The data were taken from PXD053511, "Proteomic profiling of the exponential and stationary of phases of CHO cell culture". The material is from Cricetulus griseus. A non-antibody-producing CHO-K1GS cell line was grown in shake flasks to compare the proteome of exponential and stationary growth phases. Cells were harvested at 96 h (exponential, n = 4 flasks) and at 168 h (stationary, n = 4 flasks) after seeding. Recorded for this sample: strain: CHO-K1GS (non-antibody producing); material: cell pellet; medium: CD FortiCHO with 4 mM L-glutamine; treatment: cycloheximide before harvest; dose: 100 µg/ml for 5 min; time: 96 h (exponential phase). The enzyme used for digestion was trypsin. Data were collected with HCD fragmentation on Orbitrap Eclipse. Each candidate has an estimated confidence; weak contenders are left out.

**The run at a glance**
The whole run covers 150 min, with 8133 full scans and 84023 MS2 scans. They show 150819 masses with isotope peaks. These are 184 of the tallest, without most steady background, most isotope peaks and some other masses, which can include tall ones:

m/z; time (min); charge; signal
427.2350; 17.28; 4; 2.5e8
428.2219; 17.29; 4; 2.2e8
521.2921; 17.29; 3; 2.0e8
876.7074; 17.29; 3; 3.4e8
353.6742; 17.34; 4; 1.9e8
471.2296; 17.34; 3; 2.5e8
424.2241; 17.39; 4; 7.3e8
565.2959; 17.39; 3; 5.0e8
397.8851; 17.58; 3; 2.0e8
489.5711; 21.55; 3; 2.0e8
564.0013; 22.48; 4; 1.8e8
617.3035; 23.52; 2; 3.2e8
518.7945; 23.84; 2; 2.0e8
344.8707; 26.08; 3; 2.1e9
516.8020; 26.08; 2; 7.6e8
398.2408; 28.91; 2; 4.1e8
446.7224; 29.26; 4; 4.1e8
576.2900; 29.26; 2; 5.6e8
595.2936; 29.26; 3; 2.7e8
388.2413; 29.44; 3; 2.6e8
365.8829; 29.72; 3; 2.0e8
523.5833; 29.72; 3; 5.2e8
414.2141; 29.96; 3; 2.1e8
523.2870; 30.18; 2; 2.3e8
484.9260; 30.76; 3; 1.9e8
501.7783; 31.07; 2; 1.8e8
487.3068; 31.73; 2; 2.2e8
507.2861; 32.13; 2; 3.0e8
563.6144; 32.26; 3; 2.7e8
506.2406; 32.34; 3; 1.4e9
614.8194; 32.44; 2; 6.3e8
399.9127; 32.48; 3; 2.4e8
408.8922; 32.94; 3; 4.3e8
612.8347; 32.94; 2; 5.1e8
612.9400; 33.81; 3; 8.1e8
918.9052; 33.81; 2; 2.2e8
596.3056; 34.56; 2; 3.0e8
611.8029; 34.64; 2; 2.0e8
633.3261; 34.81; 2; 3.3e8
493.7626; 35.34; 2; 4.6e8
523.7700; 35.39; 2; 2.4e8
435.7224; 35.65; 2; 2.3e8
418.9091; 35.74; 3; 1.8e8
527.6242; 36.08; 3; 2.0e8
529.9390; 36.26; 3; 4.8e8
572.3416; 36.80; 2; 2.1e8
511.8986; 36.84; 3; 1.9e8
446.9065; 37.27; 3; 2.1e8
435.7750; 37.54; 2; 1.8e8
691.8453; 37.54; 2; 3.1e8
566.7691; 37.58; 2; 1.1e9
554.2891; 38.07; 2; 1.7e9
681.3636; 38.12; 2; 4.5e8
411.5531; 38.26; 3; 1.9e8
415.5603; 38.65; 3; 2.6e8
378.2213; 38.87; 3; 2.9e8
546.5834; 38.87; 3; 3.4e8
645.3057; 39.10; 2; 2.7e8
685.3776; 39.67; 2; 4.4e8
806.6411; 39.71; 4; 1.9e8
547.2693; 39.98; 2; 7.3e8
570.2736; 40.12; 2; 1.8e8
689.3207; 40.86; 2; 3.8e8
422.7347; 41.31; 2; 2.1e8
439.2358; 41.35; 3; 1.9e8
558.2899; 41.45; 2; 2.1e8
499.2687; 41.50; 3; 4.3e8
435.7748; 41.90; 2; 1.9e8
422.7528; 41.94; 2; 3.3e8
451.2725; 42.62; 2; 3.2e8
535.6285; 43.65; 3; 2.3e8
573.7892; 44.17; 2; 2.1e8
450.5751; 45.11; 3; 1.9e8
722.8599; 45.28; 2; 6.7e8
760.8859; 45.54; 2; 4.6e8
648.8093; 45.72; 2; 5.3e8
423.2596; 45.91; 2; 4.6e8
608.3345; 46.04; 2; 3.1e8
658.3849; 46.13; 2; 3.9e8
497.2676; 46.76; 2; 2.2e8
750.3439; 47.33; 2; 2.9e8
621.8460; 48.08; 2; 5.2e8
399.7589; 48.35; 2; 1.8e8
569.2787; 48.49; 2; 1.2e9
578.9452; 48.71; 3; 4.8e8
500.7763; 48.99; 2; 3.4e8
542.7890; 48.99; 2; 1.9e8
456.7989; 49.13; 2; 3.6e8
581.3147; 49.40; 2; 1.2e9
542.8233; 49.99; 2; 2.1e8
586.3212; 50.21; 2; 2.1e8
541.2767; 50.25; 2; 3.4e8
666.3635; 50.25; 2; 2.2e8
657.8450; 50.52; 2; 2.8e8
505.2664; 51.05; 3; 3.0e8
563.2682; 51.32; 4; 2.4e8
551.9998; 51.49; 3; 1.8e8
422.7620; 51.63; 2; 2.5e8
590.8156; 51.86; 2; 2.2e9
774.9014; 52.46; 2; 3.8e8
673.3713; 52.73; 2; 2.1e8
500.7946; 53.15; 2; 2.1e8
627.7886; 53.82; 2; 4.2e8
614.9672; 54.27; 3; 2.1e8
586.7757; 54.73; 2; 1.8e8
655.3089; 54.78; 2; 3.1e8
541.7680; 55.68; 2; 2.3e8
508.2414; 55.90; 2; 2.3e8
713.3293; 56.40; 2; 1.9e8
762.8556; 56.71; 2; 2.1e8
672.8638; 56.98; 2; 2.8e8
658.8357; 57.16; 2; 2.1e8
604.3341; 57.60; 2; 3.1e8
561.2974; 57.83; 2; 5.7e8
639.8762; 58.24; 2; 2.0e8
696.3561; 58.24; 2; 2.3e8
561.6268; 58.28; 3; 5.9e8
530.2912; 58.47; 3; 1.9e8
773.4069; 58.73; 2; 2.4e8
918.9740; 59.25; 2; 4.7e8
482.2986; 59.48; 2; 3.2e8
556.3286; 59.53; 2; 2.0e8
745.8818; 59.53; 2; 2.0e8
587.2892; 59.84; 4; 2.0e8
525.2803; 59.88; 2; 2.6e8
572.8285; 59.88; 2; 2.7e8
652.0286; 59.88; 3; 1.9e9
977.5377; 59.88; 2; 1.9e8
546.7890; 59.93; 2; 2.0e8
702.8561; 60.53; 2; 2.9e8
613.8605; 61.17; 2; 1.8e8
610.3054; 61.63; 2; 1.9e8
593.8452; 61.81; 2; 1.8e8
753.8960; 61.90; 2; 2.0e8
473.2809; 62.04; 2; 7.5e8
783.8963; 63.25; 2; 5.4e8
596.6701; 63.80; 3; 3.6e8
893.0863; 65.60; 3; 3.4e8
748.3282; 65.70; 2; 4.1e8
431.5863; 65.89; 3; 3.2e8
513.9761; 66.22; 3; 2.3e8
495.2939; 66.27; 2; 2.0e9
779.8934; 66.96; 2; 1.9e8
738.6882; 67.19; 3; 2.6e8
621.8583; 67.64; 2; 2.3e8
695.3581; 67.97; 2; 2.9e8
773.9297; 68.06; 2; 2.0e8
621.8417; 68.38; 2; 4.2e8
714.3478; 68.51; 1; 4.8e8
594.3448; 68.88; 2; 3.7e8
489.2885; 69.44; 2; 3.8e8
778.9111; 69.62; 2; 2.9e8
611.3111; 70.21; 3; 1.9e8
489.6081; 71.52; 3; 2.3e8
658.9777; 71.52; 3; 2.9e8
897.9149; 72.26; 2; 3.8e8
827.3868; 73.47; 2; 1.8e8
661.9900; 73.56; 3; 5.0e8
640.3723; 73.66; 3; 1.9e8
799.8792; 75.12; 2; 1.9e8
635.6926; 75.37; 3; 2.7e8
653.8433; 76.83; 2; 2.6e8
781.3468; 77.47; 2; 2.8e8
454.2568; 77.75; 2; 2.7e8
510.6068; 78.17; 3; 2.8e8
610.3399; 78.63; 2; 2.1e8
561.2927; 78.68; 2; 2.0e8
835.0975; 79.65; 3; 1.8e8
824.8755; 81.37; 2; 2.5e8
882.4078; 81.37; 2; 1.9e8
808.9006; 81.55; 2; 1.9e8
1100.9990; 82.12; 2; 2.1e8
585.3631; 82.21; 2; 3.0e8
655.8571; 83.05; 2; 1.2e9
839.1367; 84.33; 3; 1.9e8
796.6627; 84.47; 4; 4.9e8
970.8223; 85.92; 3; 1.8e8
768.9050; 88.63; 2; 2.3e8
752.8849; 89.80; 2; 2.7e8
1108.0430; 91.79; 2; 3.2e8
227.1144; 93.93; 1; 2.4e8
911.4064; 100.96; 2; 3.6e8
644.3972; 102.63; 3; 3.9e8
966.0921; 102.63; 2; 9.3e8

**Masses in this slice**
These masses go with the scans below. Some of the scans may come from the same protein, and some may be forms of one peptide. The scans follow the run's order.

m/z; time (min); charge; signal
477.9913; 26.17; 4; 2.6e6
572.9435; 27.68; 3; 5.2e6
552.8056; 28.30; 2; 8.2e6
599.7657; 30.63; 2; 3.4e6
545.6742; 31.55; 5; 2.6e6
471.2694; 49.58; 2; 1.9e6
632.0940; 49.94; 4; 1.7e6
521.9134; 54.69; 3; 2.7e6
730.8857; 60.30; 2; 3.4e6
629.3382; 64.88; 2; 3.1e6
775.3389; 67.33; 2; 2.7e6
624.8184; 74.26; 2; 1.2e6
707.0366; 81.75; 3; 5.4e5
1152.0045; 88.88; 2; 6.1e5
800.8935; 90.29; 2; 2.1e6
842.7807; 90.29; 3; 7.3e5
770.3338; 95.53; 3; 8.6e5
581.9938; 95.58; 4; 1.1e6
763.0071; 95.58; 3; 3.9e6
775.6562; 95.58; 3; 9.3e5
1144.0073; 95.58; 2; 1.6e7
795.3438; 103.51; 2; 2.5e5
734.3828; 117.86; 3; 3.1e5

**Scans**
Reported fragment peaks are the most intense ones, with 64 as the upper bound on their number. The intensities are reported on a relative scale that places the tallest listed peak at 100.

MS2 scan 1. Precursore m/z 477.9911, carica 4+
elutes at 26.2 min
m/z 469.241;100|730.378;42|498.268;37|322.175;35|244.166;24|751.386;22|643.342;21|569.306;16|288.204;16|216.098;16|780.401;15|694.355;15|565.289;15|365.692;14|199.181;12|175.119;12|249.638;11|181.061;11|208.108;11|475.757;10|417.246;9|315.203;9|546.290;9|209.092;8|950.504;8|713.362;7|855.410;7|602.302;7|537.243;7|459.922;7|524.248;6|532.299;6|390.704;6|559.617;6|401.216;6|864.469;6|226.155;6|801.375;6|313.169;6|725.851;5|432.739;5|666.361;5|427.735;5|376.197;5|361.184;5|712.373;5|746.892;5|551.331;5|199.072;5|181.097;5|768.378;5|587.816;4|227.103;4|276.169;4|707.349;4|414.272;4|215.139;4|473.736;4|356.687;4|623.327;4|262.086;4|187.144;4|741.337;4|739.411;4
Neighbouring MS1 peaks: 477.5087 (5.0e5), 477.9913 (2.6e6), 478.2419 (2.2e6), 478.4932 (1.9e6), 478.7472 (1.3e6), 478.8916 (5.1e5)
Candidate peptides: {"SQSNDGKELGINDHVAPK": 0.99}
Protein: Protein GOLM2 (Golm2, A0A8C2MB23)
Marked peaks: 244.166 [y2], 315.203 [y3], 414.272 [y4], 551.331 [y5], 276.169 [y5^2+], 666.361 [y6], 780.401 [y7], 390.704 [y7^2+], 950.504 [y9], 475.757 [y9^2+], 532.299 [y10^2+], 459.922 [y13^3+], 746.892 [y14^2+], 498.268 [y14^3+], 565.289 [y16^3+], 216.098 [b2], 226.155 [y2-H2O], 587.816 [y11-H2O^2+], 199.072 [b2-NH3], 473.736 [p-NH3^4+]

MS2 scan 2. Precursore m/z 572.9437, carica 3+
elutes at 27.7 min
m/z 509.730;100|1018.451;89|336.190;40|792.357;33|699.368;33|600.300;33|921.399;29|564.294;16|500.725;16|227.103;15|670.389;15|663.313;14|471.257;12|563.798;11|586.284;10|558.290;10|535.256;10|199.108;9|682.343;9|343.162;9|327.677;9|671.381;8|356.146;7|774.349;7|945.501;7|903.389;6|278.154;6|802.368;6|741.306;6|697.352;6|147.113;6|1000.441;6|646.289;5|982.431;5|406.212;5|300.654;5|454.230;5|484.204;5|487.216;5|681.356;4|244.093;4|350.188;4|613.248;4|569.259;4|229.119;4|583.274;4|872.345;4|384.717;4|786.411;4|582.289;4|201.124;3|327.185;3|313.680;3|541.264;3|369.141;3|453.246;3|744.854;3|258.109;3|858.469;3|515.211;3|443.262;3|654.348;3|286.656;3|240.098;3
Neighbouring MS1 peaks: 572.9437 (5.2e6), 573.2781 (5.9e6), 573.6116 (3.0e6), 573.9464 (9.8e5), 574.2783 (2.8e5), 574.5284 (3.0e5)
Candidate peptides: {"IDKNEVPEEQEQMK": 0.99}
Protein: 1-acyl-sn-glycerol-3-phosphate acyltransferase epsilon isoform X3 (Agpat5, A0A8C2MM23)
Marked peaks: 147.113 [y1], 278.154 [y2], 406.212 [y3], 535.256 [y4], 663.313 [y5], 792.357 [y6], 921.399 [y7], 1018.451 [y8], 509.730 [y8^2+], 744.854 [y12^2+], 802.368 [y13^2+], 229.119 [b2], 471.257 [b4], 600.300 [b5], 300.654 [b5^2+], 699.368 [b6], 350.188 [b6^2+], 646.289 [y5-NH3], 774.349 [y6-H2O], 903.389 [y7-H2O], 1000.441 [y8-H2O], 500.725 [y8-H2O^2+], 453.246 [b4-H2O], 454.230 [b4-NH3], 582.289 [b5-H2O], 583.274 [b5-NH3], 681.356 [b6-H2O], 682.343 [b6-NH3], 201.124 [a2], 443.262 [a4], 199.108 [int PE-CO], 227.103 [int PE], 240.098 [int EQ-H2O], 244.093 [int NE], 258.109 [int EQ], 343.162 [int NEV], 356.146 [int PEE], 484.204 [int PEEQ], 487.216 [int DKNE], 515.211 [int EQEQ], 613.248 [int PEEQE], 741.306 [int PEEQEQ]

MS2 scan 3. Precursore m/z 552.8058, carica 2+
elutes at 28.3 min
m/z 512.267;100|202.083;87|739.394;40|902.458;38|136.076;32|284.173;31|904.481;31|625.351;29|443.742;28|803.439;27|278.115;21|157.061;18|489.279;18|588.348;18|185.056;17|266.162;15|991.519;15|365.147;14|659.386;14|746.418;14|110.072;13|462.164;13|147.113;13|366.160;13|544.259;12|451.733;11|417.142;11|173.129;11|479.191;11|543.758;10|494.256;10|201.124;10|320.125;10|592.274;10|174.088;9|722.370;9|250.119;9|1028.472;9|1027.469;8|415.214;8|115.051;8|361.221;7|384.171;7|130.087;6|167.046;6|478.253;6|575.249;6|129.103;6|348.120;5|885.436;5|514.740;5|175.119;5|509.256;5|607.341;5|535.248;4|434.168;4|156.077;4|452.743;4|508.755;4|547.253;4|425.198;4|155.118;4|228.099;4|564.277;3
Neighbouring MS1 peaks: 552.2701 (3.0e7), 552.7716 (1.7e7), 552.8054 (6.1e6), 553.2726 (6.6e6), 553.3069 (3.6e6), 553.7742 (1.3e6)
Candidate peptides: {"LSTGSAVQSVR": 0.99}
Protein: Glycine cleavage system H protein (Gcsh, G3I0A8)
Marked peaks: 175.119 [y1], 361.221 [y3], 489.279 [y4], 588.348 [y5], 659.386 [y6], 746.418 [y7], 803.439 [y8], 904.481 [y9], 452.743 [y9^2+], 991.519 [y10], 201.124 [b2], 443.742 [y9-H2O^2+], 173.129 [a2]

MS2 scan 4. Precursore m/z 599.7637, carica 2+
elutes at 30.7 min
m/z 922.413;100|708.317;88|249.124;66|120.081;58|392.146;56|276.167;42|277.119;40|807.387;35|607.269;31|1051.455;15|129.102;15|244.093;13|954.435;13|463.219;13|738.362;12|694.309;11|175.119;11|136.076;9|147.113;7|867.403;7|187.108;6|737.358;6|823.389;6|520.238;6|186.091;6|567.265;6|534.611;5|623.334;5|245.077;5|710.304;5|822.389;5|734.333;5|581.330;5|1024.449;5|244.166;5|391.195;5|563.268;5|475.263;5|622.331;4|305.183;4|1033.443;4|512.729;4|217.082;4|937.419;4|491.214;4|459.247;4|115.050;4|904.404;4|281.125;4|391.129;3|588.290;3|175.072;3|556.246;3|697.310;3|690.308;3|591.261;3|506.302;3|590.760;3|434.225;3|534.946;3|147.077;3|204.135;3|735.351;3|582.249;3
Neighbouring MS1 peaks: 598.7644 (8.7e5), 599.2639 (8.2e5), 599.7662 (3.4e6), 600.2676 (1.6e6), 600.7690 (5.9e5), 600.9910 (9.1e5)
Candidate peptides: {"FEDVTSEDTR": 0.99}
Protein: ATP-dependent RNA helicase DHX33 (A0A8C2MXZ8)
Marked peaks: 175.119 [y1], 276.167 [y2], 391.195 [y3], 520.238 [y4], 607.269 [y5], 708.317 [y6], 807.387 [y7], 922.413 [y8], 1051.455 [y9], 277.119 [b2], 392.146 [b3], 491.214 [b4], 690.308 [y6-H2O], 904.404 [y8-H2O], 1033.443 [y9-H2O], 249.124 [a2], 463.219 [a4], 590.760 [p-H2O^2+], 217.082 [int SE], 245.077 [int ED], 120.081 [Imm-F], 591.261 [p-H2O^2+ isotope]
Likely also present: GDAM[Oxidation]IMEETGK [z=2] - 147.113 [y1], 204.135 [y2], 244.093 [b3], 305.183 [y3], 391.129 [b4], 434.225 [y4], 563.268 [y5], 694.309 [y6], 954.435 [y8]

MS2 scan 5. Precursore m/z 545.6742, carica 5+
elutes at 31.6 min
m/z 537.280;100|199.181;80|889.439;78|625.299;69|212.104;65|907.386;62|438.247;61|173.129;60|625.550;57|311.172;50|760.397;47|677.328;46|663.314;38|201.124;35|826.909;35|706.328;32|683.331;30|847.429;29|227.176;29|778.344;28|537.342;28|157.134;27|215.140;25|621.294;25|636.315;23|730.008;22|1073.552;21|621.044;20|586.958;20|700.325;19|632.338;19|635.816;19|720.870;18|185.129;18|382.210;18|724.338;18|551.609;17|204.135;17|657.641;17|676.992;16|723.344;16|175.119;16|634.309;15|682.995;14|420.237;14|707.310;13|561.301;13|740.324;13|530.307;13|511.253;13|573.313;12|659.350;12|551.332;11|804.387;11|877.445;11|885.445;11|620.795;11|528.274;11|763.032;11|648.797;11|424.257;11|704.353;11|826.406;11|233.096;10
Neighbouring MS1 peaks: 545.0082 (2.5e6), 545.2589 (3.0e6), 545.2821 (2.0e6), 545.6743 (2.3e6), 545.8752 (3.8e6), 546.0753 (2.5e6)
Candidate peptides: {"IIPNVAENDANKNEEPSSNHIPHGK": 0.90}
Protein: Protein GOLM2 (Golm2, A0A8C2MB23)
Marked peaks: 204.135 [y2], 438.247 [y4], 551.332 [y5], 1073.552 [y10], 537.280 [y10^2+], 723.344 [y13^2+], 586.958 [y16^3+], 625.299 [y17^3+], 663.314 [y18^3+], 706.328 [y19^3+], 730.008 [y20^3+], 227.176 [b2], 537.342 [b5], 826.406 [b15^2+], 763.032 [b21^3+], 420.237 [y4-H2O], 528.274 [y10-H2O^2+], 199.181 [a2], 311.172 [int PNV], 382.210 [int PNVA], 424.257 [int IPNV], 511.253 [int PNVAE], 636.315 [int PSSNHI]

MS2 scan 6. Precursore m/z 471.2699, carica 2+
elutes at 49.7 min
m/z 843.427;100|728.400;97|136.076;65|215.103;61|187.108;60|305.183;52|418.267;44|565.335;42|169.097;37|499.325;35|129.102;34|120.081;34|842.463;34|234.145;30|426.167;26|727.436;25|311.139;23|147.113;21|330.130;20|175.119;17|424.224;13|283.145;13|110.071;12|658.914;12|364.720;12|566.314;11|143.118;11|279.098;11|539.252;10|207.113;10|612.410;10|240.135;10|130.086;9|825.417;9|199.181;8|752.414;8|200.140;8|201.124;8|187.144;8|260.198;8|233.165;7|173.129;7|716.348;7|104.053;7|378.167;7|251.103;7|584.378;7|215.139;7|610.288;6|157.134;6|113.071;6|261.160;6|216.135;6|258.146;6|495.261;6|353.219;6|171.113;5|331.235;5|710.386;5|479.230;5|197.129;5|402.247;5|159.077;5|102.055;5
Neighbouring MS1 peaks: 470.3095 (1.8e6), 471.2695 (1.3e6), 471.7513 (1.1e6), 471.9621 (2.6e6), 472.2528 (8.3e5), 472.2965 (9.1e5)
Candidate peptides: {"VDDLPAALK": 0.99}
Protein: Protein GOLM2 (Golm2, A0A8C2MB23)
Marked peaks: 147.113 [y1], 260.198 [y2], 331.235 [y3], 499.325 [y5], 612.410 [y6], 727.436 [y7], 842.463 [y8], 215.103 [b2], 330.130 [b3], 129.102 [y1-H2O], 130.086 [y1-NH3], 187.108 [a2], 240.135 [int PAA], 353.219 [int LPAA]
Likely also present: VDYFIASK [z=2] - 234.145 [y2], 305.183 [y3], 378.167 [b3], 418.267 [y4], 565.335 [y5], 728.400 [y6], 843.427 [y7]

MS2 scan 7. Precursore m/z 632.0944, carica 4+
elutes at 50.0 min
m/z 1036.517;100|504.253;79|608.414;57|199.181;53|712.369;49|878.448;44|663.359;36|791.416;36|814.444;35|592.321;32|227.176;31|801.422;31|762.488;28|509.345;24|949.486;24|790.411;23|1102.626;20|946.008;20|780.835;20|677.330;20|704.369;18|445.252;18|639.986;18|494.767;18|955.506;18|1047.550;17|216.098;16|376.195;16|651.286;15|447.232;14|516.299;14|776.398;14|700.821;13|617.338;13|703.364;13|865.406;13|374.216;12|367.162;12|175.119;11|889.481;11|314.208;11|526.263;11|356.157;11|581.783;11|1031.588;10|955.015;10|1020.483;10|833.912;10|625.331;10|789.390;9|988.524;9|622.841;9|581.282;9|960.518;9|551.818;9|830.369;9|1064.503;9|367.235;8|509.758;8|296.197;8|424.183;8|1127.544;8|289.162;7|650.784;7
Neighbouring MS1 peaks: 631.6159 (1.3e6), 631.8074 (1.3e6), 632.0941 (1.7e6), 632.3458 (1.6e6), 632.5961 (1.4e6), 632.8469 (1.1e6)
Candidate peptides: {"KGPLIVPGPDGAPAKGDGPPSLGASGGR": 0.99}
Protein: Transporter (H671_xg20655, A0A061HUS4)
Marked peaks: 175.119 [y1], 289.162 [y3], 376.195 [y4], 447.232 [y5], 504.253 [y6], 617.338 [y7], 704.369 [y8], 801.422 [y9], 1127.544 [y13], 712.369 [y16^2+], 776.398 [y18^2+], 833.912 [y19^2+], 639.986 [y22^3+], 509.345 [b5], 608.414 [b6], 762.488 [b8], 1031.588 [b11], 516.299 [b11^2+], 1102.626 [b12], 551.818 [b12^2+], 814.444 [b18^2+], 955.015 [b21^2+], 703.364 [y16-H2O^2+], 296.197 [b6-NH3^2+], 946.008 [b21-H2O^2+], 199.181 [int LI-CO], 216.098 [int GAS], 227.176 [int LI], 367.162 [int PGPD], 367.235 [int IVPG], 424.183 [int PGPDG], 526.263 [int PAKGDG]

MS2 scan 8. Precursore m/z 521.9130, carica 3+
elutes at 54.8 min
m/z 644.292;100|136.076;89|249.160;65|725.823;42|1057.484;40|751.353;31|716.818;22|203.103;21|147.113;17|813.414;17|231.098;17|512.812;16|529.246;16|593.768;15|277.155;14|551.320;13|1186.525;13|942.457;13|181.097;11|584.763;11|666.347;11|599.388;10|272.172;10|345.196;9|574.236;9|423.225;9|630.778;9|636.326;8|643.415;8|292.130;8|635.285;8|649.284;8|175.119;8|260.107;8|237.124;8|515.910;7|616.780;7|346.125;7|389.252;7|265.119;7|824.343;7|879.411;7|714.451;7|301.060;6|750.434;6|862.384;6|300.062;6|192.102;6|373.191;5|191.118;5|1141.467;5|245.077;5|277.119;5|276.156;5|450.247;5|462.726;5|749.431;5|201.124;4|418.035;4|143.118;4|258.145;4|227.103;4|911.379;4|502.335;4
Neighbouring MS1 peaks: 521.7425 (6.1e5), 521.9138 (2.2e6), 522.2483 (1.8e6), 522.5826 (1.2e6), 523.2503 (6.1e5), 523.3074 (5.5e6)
Candidate peptides: {"LYTEDEFDKFEK": 0.99}
Protein: ATP-dependent RNA helicase DHX33 (A0A8C2MXZ8)
Marked peaks: 147.113 [y1], 276.156 [y2], 423.225 [y3], 551.320 [y4], 666.347 [y5], 813.414 [y6], 942.457 [y7], 1057.484 [y8], 529.246 [y8^2+], 1186.525 [y9], 593.768 [y9^2+], 644.292 [y10^2+], 725.823 [y11^2+], 277.155 [b2], 258.145 [y2-H2O], 462.726 [y7-H2O^2+], 584.763 [y9-H2O^2+], 635.285 [y10-H2O^2+], 716.818 [y11-H2O^2+], 249.160 [a2], 515.910 [p-H2O^3+], 203.103 [int TE-CO], 231.098 [int TE], 237.124 [int YT-CO], 245.077 [int ED], 265.119 [int YT], 277.119 [int EF], 346.125 [int TED], 136.076 [Imm-Y]

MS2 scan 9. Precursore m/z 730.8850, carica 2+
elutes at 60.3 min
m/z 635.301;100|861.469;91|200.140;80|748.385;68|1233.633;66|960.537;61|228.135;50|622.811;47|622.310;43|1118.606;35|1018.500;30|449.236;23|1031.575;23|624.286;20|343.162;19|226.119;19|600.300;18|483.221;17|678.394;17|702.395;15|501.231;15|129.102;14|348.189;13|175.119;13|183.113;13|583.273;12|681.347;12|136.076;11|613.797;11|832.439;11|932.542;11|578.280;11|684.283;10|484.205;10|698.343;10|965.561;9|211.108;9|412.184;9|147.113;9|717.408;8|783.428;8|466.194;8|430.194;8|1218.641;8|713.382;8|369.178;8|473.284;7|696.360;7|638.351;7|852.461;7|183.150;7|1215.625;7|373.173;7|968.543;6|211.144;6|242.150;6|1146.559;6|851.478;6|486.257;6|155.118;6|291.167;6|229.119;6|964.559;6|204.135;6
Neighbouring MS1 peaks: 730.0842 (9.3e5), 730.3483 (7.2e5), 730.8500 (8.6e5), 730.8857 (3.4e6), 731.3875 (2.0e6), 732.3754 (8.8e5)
Candidate peptides: {"NLDSAVLIGETGSGK": 0.99}
Protein: ATP-dependent RNA helicase DHX33 (A0A8C2MXZ8)
Marked peaks: 147.113 [y1], 204.135 [y2], 291.167 [y3], 348.189 [y4], 449.236 [y5], 578.280 [y6], 635.301 [y7], 748.385 [y8], 861.469 [y9], 960.537 [y10], 1031.575 [y11], 1118.606 [y12], 1233.633 [y13], 228.135 [b2], 343.162 [b3], 430.194 [b4], 501.231 [b5], 600.300 [b6], 713.382 [b7], 129.102 [y1-H2O], 1215.625 [y13-H2O], 211.108 [b2-NH3], 412.184 [b4-H2O], 483.221 [b5-H2O], 484.205 [b5-NH3], 583.273 [b6-NH3], 696.360 [b7-NH3], 200.140 [a2], 229.119 [int LD], 373.173 [int DSAV]

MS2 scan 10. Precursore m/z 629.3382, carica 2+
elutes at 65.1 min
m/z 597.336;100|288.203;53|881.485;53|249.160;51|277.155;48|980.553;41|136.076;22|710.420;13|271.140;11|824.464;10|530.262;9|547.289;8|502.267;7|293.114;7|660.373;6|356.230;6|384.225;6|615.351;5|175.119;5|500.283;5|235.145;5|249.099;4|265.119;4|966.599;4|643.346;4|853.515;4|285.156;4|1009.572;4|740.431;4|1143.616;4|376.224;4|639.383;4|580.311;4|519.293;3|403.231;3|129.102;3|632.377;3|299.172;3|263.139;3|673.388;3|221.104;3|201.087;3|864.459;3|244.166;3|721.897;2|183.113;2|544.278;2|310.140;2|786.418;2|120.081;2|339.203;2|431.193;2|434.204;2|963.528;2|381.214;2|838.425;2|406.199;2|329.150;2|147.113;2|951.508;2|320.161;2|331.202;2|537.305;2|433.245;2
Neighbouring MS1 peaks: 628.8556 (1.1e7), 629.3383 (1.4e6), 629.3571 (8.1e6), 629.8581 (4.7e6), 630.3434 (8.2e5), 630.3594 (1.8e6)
Candidate peptides: {"[Gln->pyro-Glu]-QHPIQIFYTK": 0.60}
Protein: ATP-dependent RNA helicase DHX33 (A0A8C2MXZ8), if the peptide is right
Marked peaks: 147.113 [y1], 1009.572 [y8], 249.099 [b2], 129.102 [y1-H2O], 221.104 [a2], 120.081 [Imm-F], 136.076 [Imm-Y]
Likely also present: IYVGNLPPDIR [z=2] - 175.119 [y1], 277.155 [b2], 288.203 [y2], 376.224 [b3], 403.231 [y3], 433.245 [b4], 500.283 [y4], 547.289 [b5], 597.336 [y5], 660.373 [b6], 710.420 [y6], 824.464 [y7], 881.485 [y8], 980.553 [y9], 1143.616 [y10]

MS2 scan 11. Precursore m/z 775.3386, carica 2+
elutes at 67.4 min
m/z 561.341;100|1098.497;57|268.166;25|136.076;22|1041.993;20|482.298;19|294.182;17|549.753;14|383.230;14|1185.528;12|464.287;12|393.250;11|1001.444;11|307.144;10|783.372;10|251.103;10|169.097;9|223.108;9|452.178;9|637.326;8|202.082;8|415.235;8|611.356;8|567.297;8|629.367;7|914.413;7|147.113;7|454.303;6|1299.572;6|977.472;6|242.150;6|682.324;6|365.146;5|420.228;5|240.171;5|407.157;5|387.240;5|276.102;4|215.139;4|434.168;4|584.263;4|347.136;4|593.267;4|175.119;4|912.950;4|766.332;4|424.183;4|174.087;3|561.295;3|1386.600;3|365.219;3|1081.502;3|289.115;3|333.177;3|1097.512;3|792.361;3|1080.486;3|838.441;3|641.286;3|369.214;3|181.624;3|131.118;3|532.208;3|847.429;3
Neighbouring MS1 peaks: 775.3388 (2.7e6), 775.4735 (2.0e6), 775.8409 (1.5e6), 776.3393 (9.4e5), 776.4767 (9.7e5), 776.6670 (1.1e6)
Candidate peptides: {"YSNSPSMTDFLC[Carbamidomethyl]K": 0.99}
Protein: 1-acyl-sn-glycerol-3-phosphate acyltransferase epsilon isoform X3 (Agpat5, A0A8C2MM23)
Marked peaks: 147.113 [y1], 307.144 [y2], 420.228 [y3], 567.297 [y4], 682.324 [y5], 783.372 [y6], 914.413 [y7], 1001.444 [y8], 1098.497 [y9], 549.753 [y9^2+], 1185.528 [y10], 593.267 [y10^2+], 1299.572 [y11], 1386.600 [y12], 251.103 [b2], 365.146 [b3], 452.178 [b4], 1080.486 [y9-H2O], 584.263 [y10-H2O^2+], 641.286 [y11-H2O^2+], 347.136 [b3-H2O], 434.168 [b4-H2O], 532.208 [b5-NH3], 223.108 [a2], 424.183 [a4], 766.332 [p-H2O^2+], 174.087 [int SN-CO], 202.082 [int SN], 289.115 [int SNS], 136.076 [Imm-Y]

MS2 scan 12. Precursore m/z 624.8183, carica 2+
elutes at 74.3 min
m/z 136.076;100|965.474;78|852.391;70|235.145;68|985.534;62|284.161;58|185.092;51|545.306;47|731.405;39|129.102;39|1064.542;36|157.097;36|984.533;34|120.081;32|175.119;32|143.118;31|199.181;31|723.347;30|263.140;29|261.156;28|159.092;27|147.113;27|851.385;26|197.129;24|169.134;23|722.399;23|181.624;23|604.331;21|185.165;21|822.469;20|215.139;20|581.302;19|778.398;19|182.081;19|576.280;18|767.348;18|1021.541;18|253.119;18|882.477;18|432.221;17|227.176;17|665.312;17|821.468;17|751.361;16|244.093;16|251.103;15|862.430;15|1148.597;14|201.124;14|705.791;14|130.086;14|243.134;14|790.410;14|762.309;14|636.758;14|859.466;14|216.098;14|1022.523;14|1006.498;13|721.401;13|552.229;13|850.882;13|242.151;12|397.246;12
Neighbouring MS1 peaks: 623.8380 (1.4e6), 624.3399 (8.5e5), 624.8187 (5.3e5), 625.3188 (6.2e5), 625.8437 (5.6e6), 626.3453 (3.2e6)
Candidate peptides: {"SPVIEFWENK": 0.99}
Protein: Transporter (H671_xg20655, A0A061HUS4)
Marked peaks: 147.113 [y1], 261.156 [y2], 576.280 [y4], 723.347 [y5], 852.391 [y6], 965.474 [y7], 1064.542 [y8], 581.302 [y9^2+], 185.092 [b2], 284.161 [b3], 397.246 [b4], 129.102 [y1-H2O], 130.086 [y1-NH3], 157.097 [a2], 120.081 [Imm-F], 159.092 [Imm-W]

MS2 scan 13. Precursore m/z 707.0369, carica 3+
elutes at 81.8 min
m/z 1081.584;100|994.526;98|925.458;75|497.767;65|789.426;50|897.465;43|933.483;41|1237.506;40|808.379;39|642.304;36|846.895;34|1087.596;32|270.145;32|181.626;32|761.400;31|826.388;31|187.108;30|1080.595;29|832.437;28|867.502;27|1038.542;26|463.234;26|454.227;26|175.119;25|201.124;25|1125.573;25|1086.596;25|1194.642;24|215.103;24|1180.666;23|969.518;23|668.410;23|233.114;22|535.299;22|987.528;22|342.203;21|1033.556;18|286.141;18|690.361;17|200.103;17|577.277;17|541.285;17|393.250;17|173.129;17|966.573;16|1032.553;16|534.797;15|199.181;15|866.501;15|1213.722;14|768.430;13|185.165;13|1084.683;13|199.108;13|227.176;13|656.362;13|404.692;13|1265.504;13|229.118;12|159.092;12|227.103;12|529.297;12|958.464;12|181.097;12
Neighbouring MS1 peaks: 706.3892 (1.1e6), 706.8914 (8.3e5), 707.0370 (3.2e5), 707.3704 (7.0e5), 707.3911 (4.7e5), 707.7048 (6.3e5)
Candidate peptides: {"MRPAGEPSVLSPEEFVFVK": 0.99}
Protein: DNA replication complex GINS protein SLD5 (I79_010104, G3HHI5)
Marked peaks: 393.250 [y3], 768.430 [y6], 897.465 [y7], 994.526 [y8], 497.767 [y8^2+], 541.285 [y9^2+], 1194.642 [y10], 832.437 [y15^2+], 642.304 [b6], 826.388 [b8], 925.458 [b9], 463.234 [b9^2+], 1038.542 [b10], 1125.573 [b11], 808.379 [b8-H2O], 404.692 [b8-H2O^2+], 454.227 [b9-H2O^2+]
Likely also present: RVLGFSEPTVVTAALNC[Carbamidomethyl]VGK [z=3] - 577.277 [y5], 690.361 [y6], 761.400 [y7], 789.426 [b7], 933.483 [y9], 987.528 [b9], 1032.553 [y10], 1086.596 [b10]

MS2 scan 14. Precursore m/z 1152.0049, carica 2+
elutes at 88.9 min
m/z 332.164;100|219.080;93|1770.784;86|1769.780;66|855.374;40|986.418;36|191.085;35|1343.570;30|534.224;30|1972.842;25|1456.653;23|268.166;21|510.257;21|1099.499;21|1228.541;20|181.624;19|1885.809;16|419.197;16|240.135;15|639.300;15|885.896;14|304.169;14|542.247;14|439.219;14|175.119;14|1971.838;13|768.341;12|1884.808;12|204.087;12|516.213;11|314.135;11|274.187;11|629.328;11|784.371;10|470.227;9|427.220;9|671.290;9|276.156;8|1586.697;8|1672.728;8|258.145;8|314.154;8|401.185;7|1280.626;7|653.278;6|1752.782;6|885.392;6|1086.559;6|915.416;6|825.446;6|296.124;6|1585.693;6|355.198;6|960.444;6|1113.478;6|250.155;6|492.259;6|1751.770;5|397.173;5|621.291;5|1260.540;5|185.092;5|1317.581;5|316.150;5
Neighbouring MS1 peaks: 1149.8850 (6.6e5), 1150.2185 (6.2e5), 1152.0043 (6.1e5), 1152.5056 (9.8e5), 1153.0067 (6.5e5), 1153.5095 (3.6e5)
Candidate peptides: {"M[Oxidation]ALSDPSELDELMSEEAYEK": 0.99}
Protein: Glycine cleavage system H protein (Gcsh, G3I0A8)
Marked peaks: 276.156 [y2], 439.219 [y3], 510.257 [y4], 639.300 [y5], 768.341 [y6], 855.374 [y7], 986.418 [y8], 1099.499 [y9], 1228.541 [y10], 1343.570 [y11], 1456.653 [y12], 1585.693 [y13], 1672.728 [y14], 1769.780 [y15], 885.392 [y15^2+], 1884.808 [y16], 1971.838 [y17], 219.080 [b2], 332.164 [b3], 419.197 [b4], 534.224 [b5], 960.444 [b9], 1317.581 [b12], 258.145 [y2-H2O], 621.291 [y5-H2O], 1751.770 [y15-H2O], 268.166 [b3-CH4SO], 314.154 [b3-H2O], 355.198 [b4-CH4SO], 401.185 [b4-H2O], 470.227 [b5-CH4SO], 516.213 [b5-H2O], 191.085 [a2], 304.169 [a3], 185.092 [int PS], 296.124 [int PSE-H2O], 314.135 [int PSE], 316.150 [int LSD], 427.220 [int PSEL], 542.247 [int PSELD], 671.290 [int PSELDE], 1586.697 [y13 isotope], 1752.782 [y15-H2O isotope], 1770.784 [y15 isotope], 1885.809 [y16 isotope], 1972.842 [y17 isotope]

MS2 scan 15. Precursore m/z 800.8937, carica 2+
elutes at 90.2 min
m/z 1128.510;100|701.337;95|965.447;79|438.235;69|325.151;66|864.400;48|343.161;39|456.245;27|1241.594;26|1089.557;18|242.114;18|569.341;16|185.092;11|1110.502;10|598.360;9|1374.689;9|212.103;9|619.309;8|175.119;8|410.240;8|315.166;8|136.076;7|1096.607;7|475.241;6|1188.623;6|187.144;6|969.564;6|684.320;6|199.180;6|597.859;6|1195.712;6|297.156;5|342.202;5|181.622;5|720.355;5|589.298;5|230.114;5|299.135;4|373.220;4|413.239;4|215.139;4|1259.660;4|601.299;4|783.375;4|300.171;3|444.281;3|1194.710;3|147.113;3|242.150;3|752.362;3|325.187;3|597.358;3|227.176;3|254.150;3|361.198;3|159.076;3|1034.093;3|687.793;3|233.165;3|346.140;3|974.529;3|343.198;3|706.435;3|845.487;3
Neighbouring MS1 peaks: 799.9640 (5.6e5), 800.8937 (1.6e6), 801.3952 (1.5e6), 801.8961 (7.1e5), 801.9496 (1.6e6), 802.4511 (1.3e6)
Candidate peptides: no reliable match

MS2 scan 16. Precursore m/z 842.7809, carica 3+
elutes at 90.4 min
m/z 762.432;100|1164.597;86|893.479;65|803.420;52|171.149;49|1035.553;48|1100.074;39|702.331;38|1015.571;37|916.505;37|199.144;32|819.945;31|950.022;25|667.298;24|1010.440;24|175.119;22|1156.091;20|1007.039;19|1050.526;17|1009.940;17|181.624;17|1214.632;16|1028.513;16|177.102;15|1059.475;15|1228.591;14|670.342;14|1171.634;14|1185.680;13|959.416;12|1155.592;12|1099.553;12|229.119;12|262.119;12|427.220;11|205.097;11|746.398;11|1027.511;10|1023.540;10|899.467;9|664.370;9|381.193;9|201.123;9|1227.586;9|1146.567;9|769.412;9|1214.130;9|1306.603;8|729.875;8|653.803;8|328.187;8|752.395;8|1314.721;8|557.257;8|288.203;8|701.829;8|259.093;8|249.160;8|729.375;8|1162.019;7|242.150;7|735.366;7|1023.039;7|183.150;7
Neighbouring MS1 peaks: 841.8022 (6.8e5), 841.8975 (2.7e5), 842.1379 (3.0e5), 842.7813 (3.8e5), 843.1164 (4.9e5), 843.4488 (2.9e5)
Candidate peptides: {"VVEEGNLFDPVRPSLGSELEALR": 0.99}
Protein: ATP-binding cassette sub-family A member 2 (Abca2, A0A9J7GBJ4)
Marked peaks: 175.119 [y1], 288.203 [y2], 1171.634 [y11], 664.370 [y12^2+], 762.432 [y14^2+], 819.945 [y15^2+], 893.479 [y16^2+], 950.022 [y17^2+], 1007.039 [y18^2+], 1035.553 [y19^2+], 1100.074 [y20^2+], 1164.597 [y21^2+], 1214.130 [y22^2+], 199.144 [b2], 328.187 [b3], 1155.592 [y21-H2O^2+], 1156.091 [y21-NH3^2+], 171.149 [a2], 201.123 [int SL], 229.119 [int VE], 259.093 [int EE], 1214.632 [y22^2+ isotope]

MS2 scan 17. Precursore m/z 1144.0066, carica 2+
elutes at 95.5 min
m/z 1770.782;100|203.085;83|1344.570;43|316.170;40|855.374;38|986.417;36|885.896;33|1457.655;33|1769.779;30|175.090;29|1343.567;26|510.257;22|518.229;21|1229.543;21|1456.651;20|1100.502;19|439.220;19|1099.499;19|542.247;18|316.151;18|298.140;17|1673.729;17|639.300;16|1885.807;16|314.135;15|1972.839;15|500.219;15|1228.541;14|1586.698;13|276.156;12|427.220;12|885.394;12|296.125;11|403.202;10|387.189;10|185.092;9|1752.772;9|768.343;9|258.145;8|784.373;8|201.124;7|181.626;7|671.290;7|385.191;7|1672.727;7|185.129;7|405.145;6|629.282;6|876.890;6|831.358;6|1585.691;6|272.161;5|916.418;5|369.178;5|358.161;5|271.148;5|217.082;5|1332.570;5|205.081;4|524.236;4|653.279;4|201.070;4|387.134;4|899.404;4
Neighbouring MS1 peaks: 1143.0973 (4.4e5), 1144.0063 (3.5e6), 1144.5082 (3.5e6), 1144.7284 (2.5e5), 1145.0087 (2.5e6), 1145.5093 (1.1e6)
Compared with scan 14, this peptide measures about 16.00 Da lighter. Shared peaks include that scan's y9, y10, y11, y12, y13, y14, y15 and y15^2+. Shifted by that mass: scan 14's b2 to 203.085, b3 to 316.170, b4 to 403.202, b5 to 518.229.
Candidate peptides: {"MALSDPSELDELMSEEAYEK": 0.99}
Protein: Glycine cleavage system H protein (Gcsh, G3I0A8)
Marked peaks: 276.156 [y2], 439.220 [y3], 510.257 [y4], 639.300 [y5], 768.343 [y6], 855.374 [y7], 986.417 [y8], 1099.499 [y9], 1228.541 [y10], 1343.567 [y11], 1456.651 [y12], 1585.691 [y13], 1672.727 [y14], 1769.779 [y15], 885.394 [y15^2+], 203.085 [b2], 316.170 [b3], 403.202 [b4], 518.229 [b5], 831.358 [b8], 258.145 [y2-H2O], 385.191 [b4-H2O], 500.219 [b5-H2O], 175.090 [a2], 185.092 [int PS], 185.129 [int AL], 201.124 [int LS], 217.082 [int SE], 272.161 [int ALS], 296.125 [int PSE-H2O], 298.140 [int LSD-H2O], 314.135 [int PSE], 316.151 [int LSD], 358.161 [int ELD], 387.189 [int ALSD], 427.220 [int PSEL], 542.247 [int PSELD], 671.290 [int PSELDE], 1100.502 [y9 isotope], 1229.543 [y10 isotope], 1344.570 [y11 isotope], 1457.655 [y12 isotope]

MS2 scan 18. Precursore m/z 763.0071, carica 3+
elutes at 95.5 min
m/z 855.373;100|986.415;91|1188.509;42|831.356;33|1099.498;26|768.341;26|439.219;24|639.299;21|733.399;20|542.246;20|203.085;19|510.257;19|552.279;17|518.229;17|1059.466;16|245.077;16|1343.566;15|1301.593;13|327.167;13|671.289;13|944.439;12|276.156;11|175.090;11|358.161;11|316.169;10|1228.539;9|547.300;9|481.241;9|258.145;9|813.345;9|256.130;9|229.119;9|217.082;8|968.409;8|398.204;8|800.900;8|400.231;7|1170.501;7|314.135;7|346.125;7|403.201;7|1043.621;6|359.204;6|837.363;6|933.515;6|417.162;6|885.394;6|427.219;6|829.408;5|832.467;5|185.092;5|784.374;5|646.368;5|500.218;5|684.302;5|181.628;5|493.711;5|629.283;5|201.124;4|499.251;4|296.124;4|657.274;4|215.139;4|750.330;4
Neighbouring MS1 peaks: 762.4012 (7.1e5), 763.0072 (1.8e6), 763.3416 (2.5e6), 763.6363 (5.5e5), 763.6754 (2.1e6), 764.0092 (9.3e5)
The same neutral mass as scan 17, at another charge and at about the same time. Shared peaks include scan 17's y5, y6, y7, y8, y9, y10, y11 and y15^2+.
Candidate peptides: {"MALSDPSELDELMSEEAYEK": 0.99}
Protein: Glycine cleavage system H protein (Gcsh, G3I0A8)
Marked peaks: 276.156 [y2], 439.219 [y3], 510.257 [y4], 639.299 [y5], 768.341 [y6], 855.373 [y7], 986.415 [y8], 493.711 [y8^2+], 1099.498 [y9], 1228.539 [y10], 1343.566 [y11], 885.394 [y15^2+], 203.085 [b2], 316.169 [b3], 403.201 [b4], 518.229 [b5], 831.356 [b8], 944.439 [b9], 1059.466 [b10], 1188.509 [b11], 1301.593 [b12], 258.145 [y2-H2O], 750.330 [y6-H2O], 837.363 [y7-H2O], 968.409 [y8-H2O], 500.218 [b5-H2O], 684.302 [b7-H2O], 813.345 [b8-H2O], 1170.501 [b11-H2O], 175.090 [a2], 185.092 [int PS], 201.124 [int LS], 217.082 [int SE], 229.119 [int LD], 245.077 [int DE], 296.124 [int PSE-H2O], 314.135 [int PSE], 346.125 [int SEE], 358.161 [int ELD], 417.162 [int SEEA], 427.219 [int PSEL], 542.246 [int PSELD], 671.289 [int PSELDE]

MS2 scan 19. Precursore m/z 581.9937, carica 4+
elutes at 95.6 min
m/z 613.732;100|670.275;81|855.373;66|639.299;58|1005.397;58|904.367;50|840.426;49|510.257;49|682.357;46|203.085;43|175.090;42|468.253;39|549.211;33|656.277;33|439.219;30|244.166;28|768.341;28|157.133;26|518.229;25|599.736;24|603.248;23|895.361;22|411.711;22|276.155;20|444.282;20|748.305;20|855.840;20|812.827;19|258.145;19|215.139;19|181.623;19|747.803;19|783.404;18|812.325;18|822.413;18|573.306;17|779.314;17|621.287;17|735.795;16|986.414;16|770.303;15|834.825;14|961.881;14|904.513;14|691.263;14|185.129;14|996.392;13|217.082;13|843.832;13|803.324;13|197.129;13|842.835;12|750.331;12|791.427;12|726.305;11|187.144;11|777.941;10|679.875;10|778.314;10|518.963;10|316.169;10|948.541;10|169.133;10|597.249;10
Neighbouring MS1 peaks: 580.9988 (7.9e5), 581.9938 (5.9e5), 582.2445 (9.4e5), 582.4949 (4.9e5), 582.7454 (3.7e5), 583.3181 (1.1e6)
Relative to scan 18, this peptide measures about 37.95 Da heavier. Recurring here: that scan's b5, y2, y3, y4, y5, y6, y7 and y8. Moved by the same mass, divided by the ion's charge: scan 18's y15^2+ to 904.367.
Candidate peptides: {"MALSDPSELDELMSEEAYEK, carrying a calcium ion in place of two protons (+37.947 Da) at an undetermined site": 0.90}
Protein: Glycine cleavage system H protein (Gcsh, G3I0A8)
Marked peaks: 276.155 [y2], 439.219 [y3], 510.257 [y4], 639.299 [y5], 768.341 [y6], 855.373 [y7], 986.414 [y8], 691.263 [y11^2+], 747.803 [y12^2+], 812.325 [y13^2+], 855.840 [y14^2+], 904.367 [y15^2+], 961.881 [y16^2+], 1005.397 [y17^2+], 203.085 [b2], 316.169 [b3], 518.229 [b5], 258.145 [y2-H2O], 621.287 [y5-H2O], 750.331 [y6-H2O], 803.324 [y13-H2O^2+], 895.361 [y15-H2O^2+], 996.392 [y17-H2O^2+], 175.090 [a2], 157.133 [int AL-CO], 185.129 [int AL], 217.082 [int SE], 748.305 [y12^2+ isotope], 812.827 [y13^2+ isotope]

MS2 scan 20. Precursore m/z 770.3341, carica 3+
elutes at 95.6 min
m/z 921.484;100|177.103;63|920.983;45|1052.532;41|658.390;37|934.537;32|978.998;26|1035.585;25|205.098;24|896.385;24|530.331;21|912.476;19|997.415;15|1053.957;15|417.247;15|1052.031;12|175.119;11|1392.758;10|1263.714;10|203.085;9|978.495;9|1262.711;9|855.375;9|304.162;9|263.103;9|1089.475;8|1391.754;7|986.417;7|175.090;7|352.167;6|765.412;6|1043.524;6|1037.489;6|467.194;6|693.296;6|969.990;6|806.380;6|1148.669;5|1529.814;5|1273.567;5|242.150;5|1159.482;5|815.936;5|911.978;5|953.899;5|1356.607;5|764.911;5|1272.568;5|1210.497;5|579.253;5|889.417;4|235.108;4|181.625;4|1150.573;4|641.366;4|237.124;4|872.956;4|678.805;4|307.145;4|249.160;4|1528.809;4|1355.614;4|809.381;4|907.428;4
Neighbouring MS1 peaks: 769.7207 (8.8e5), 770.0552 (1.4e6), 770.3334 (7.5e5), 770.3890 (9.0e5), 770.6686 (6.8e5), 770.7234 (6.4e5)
Candidate peptides: {"MALSDPSELDELMSEEAYEK with a sodium ion in place of a proton (+21.982 Da); the site is not settled": 0.40}
Protein: Glycine cleavage system H protein (Gcsh, G3I0A8), if the peptide is right
Marked peaks: 855.375 [y7], 986.417 [y8], 896.385 [y15^2+], 953.899 [y16^2+], 997.415 [y17^2+], 1053.957 [y18^2+], 1089.475 [y19^2+], 203.085 [b2], 1210.497 [b11], 175.090 [a2]

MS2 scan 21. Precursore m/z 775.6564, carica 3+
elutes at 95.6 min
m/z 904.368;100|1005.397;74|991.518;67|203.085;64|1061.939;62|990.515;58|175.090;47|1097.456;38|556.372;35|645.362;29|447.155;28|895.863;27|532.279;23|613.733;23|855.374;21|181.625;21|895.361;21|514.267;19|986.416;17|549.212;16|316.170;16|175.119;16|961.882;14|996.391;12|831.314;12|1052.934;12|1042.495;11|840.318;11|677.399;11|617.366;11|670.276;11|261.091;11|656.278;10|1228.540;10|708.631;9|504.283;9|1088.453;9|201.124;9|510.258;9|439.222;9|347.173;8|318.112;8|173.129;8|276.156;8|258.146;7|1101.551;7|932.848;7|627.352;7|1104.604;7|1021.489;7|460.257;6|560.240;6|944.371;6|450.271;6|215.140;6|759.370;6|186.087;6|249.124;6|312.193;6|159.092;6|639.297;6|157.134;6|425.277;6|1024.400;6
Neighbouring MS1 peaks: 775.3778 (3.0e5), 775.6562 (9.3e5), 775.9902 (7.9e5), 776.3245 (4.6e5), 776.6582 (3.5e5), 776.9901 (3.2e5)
Same neutral mass as scan 19, at another charge and at about the same time. A modification may sit on another residue here, which would move the fragments between the two sites. The peaks in common include scan 19's y3, y4, y5, y7, y8, y15^2+, y16^2+ and y17^2+.
Candidate peptides: {"MALSDPSELDELMSEEAYEK with a calcium ion in place of two protons (+37.947 Da); the site is not settled": 0.90}
Protein: Glycine cleavage system H protein (Gcsh, G3I0A8)
Marked peaks: 276.156 [y2], 439.222 [y3], 510.258 [y4], 639.297 [y5], 855.374 [y7], 986.416 [y8], 1228.540 [y10], 904.368 [y15^2+], 961.882 [y16^2+], 1005.397 [y17^2+], 1061.939 [y18^2+], 1097.456 [y19^2+], 203.085 [b2], 316.170 [b3], 258.146 [y2-H2O], 895.361 [y15-H2O^2+], 996.391 [y17-H2O^2+], 1052.934 [y18-H2O^2+], 1088.453 [y19-H2O^2+], 175.090 [a2], 173.129 [int LS-CO], 201.124 [int LS], 895.863 [y15-H2O^2+ isotope]

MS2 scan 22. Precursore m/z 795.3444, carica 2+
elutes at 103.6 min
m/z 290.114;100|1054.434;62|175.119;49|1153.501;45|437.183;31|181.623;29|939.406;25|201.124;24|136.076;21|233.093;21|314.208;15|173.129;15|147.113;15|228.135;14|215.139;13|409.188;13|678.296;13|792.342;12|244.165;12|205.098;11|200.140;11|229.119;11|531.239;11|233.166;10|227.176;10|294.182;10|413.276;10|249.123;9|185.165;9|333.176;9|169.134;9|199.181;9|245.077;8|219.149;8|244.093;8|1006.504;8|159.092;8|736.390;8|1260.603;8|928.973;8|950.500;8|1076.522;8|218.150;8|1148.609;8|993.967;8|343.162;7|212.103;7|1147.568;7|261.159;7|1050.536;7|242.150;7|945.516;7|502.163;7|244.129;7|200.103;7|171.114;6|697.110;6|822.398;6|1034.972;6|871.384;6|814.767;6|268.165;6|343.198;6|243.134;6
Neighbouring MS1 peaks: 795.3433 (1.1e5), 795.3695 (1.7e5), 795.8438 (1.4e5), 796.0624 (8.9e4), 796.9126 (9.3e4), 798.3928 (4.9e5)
Candidate peptides: none found

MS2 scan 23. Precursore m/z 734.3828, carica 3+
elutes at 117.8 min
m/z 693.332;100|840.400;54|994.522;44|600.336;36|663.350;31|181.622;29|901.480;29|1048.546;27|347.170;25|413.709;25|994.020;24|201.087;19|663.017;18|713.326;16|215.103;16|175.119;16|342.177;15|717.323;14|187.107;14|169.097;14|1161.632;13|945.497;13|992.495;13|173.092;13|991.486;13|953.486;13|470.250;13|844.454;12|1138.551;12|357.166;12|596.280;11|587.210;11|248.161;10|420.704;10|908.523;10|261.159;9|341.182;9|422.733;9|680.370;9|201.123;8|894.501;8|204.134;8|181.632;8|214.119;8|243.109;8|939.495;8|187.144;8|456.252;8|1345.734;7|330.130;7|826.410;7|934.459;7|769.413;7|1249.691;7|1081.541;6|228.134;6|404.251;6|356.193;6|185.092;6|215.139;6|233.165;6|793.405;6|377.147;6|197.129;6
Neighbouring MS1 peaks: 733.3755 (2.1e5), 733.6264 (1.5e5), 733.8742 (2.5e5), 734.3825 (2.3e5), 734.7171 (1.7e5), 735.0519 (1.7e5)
Candidate peptides: {"VDPSEVYHLLFGPFPALDGK": 0.90}
Protein: ATP-binding cassette sub-family A member 2 (Abca2, A0A9J7GBJ4)
Marked peaks: 204.134 [y2], 600.336 [y6], 844.454 [y8], 422.733 [y8^2+], 901.480 [y9], 1048.546 [y10], 1161.632 [y11], 945.497 [y17^2+], 994.020 [y18^2+], 663.017 [y18^3+], 215.103 [b2], 187.107 [a2], 713.326 [int PSEVYH], 663.350 [y18^3+ isotope], 994.522 [y18^2+ isotope]
Likely also present: VNQPLQTILNQLFPGYGSGR [z=3] - 175.119 [y1], 214.119 [b2], 342.177 [b3], 596.280 [y6], 680.370 [b6], 693.332 [y7], 840.400 [y8], 894.501 [b8], 953.486 [y9], 1081.541 [y10], 1249.691 [b11]

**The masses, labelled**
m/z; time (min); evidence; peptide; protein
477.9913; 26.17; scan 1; SQSNDGKELGINDHVAPK; Golm2
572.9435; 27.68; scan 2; IDKNEVPEEQEQMK; Agpat5
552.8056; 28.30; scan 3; LSTGSAVQSVR; Gcsh
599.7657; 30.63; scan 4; FEDVTSEDTR; ATP-dependent RNA helicase DHX33 (A0A8C2MXZ8)
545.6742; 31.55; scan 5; IIPNVAENDANKNEEPSSNHIPHGK; Golm2
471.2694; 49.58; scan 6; VDDLPAALK; Golm2
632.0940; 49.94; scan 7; KGPLIVPGPDGAPAKGDGPPSLGASGGR; Transporter (A0A061HUS4)
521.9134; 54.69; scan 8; LYTEDEFDKFEK; ATP-dependent RNA helicase DHX33 (A0A8C2MXZ8)
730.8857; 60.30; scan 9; NLDSAVLIGETGSGK; ATP-dependent RNA helicase DHX33 (A0A8C2MXZ8)
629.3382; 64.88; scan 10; [Gln->pyro-Glu]-QHPIQIFYTK (uncertain); ATP-dependent RNA helicase DHX33 (A0A8C2MXZ8), if the peptide is right
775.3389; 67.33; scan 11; YSNSPSMTDFLC[Carbamidomethyl]K; Agpat5
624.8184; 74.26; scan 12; SPVIEFWENK; Transporter (A0A061HUS4)
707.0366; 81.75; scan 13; MRPAGEPSVLSPEEFVFVK; DNA replication complex GINS protein SLD5 (G3HHI5)
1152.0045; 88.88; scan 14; M[Oxidation]ALSDPSELDELMSEEAYEK; Gcsh
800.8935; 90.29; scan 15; unlabelled; -
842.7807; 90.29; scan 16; VVEEGNLFDPVRPSLGSELEALR; Abca2
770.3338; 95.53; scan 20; MALSDPSELDELMSEEAYEK plus a sodium ion in place of a proton (+21.982 Da), site not determined (only a guess); Gcsh, if the peptide is right
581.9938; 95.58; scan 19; MALSDPSELDELMSEEAYEK and a calcium ion in place of two protons (+37.947 Da), position not fixed by the fragments; Gcsh
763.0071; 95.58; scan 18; MALSDPSELDELMSEEAYEK; Gcsh
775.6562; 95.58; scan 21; MALSDPSELDELMSEEAYEK + a calcium ion in place of two protons (+37.947 Da) (site open); Gcsh
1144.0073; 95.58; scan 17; MALSDPSELDELMSEEAYEK; Gcsh
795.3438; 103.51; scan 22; unlabelled; -
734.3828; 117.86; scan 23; VDPSEVYHLLFGPFPALDGK; Abca2

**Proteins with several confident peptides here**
- Scans 1, 5 and 6: 3 peptides of Protein GOLM2 (Golm2, A0A8C2MB23). These scans cover residues 197-239 and 261-269 of its 435 residues.
- Scans 2 and 11: 2 peptides of 1-acyl-sn-glycerol-3-phosphate acyltransferase epsilon isoform X3 (Agpat5, A0A8C2MM23). These scans cover residues 242-254 and 266-279 of its 365 residues.
- Scans 3, 14, 17, 18, 19 and 21: 2 peptides of Glycine cleavage system H protein (Gcsh, G3I0A8). These scans cover residues 38-48 and 144-163 of its 170 residues. Scan 20 may belong here too.
- Scans 4, 8 and 9: 3 peptides of ATP-dependent RNA helicase DHX33 (A0A8C2MXZ8). These scans cover residues 83-97, 151-160 and 411-422 of its 701 residues. Scan 10 may belong here too.
- Scans 7 and 12: 2 peptides of Transporter (H671_xg20655, A0A061HUS4). These scans cover residues 19-46 and 208-217 of its 640 residues.
- Scans 16 and 23: 2 peptides of ATP-binding cassette sub-family A member 2 (Abca2, A0A9J7GBJ4). These scans cover residues 103-125 and 185-204 of its 2435 residues.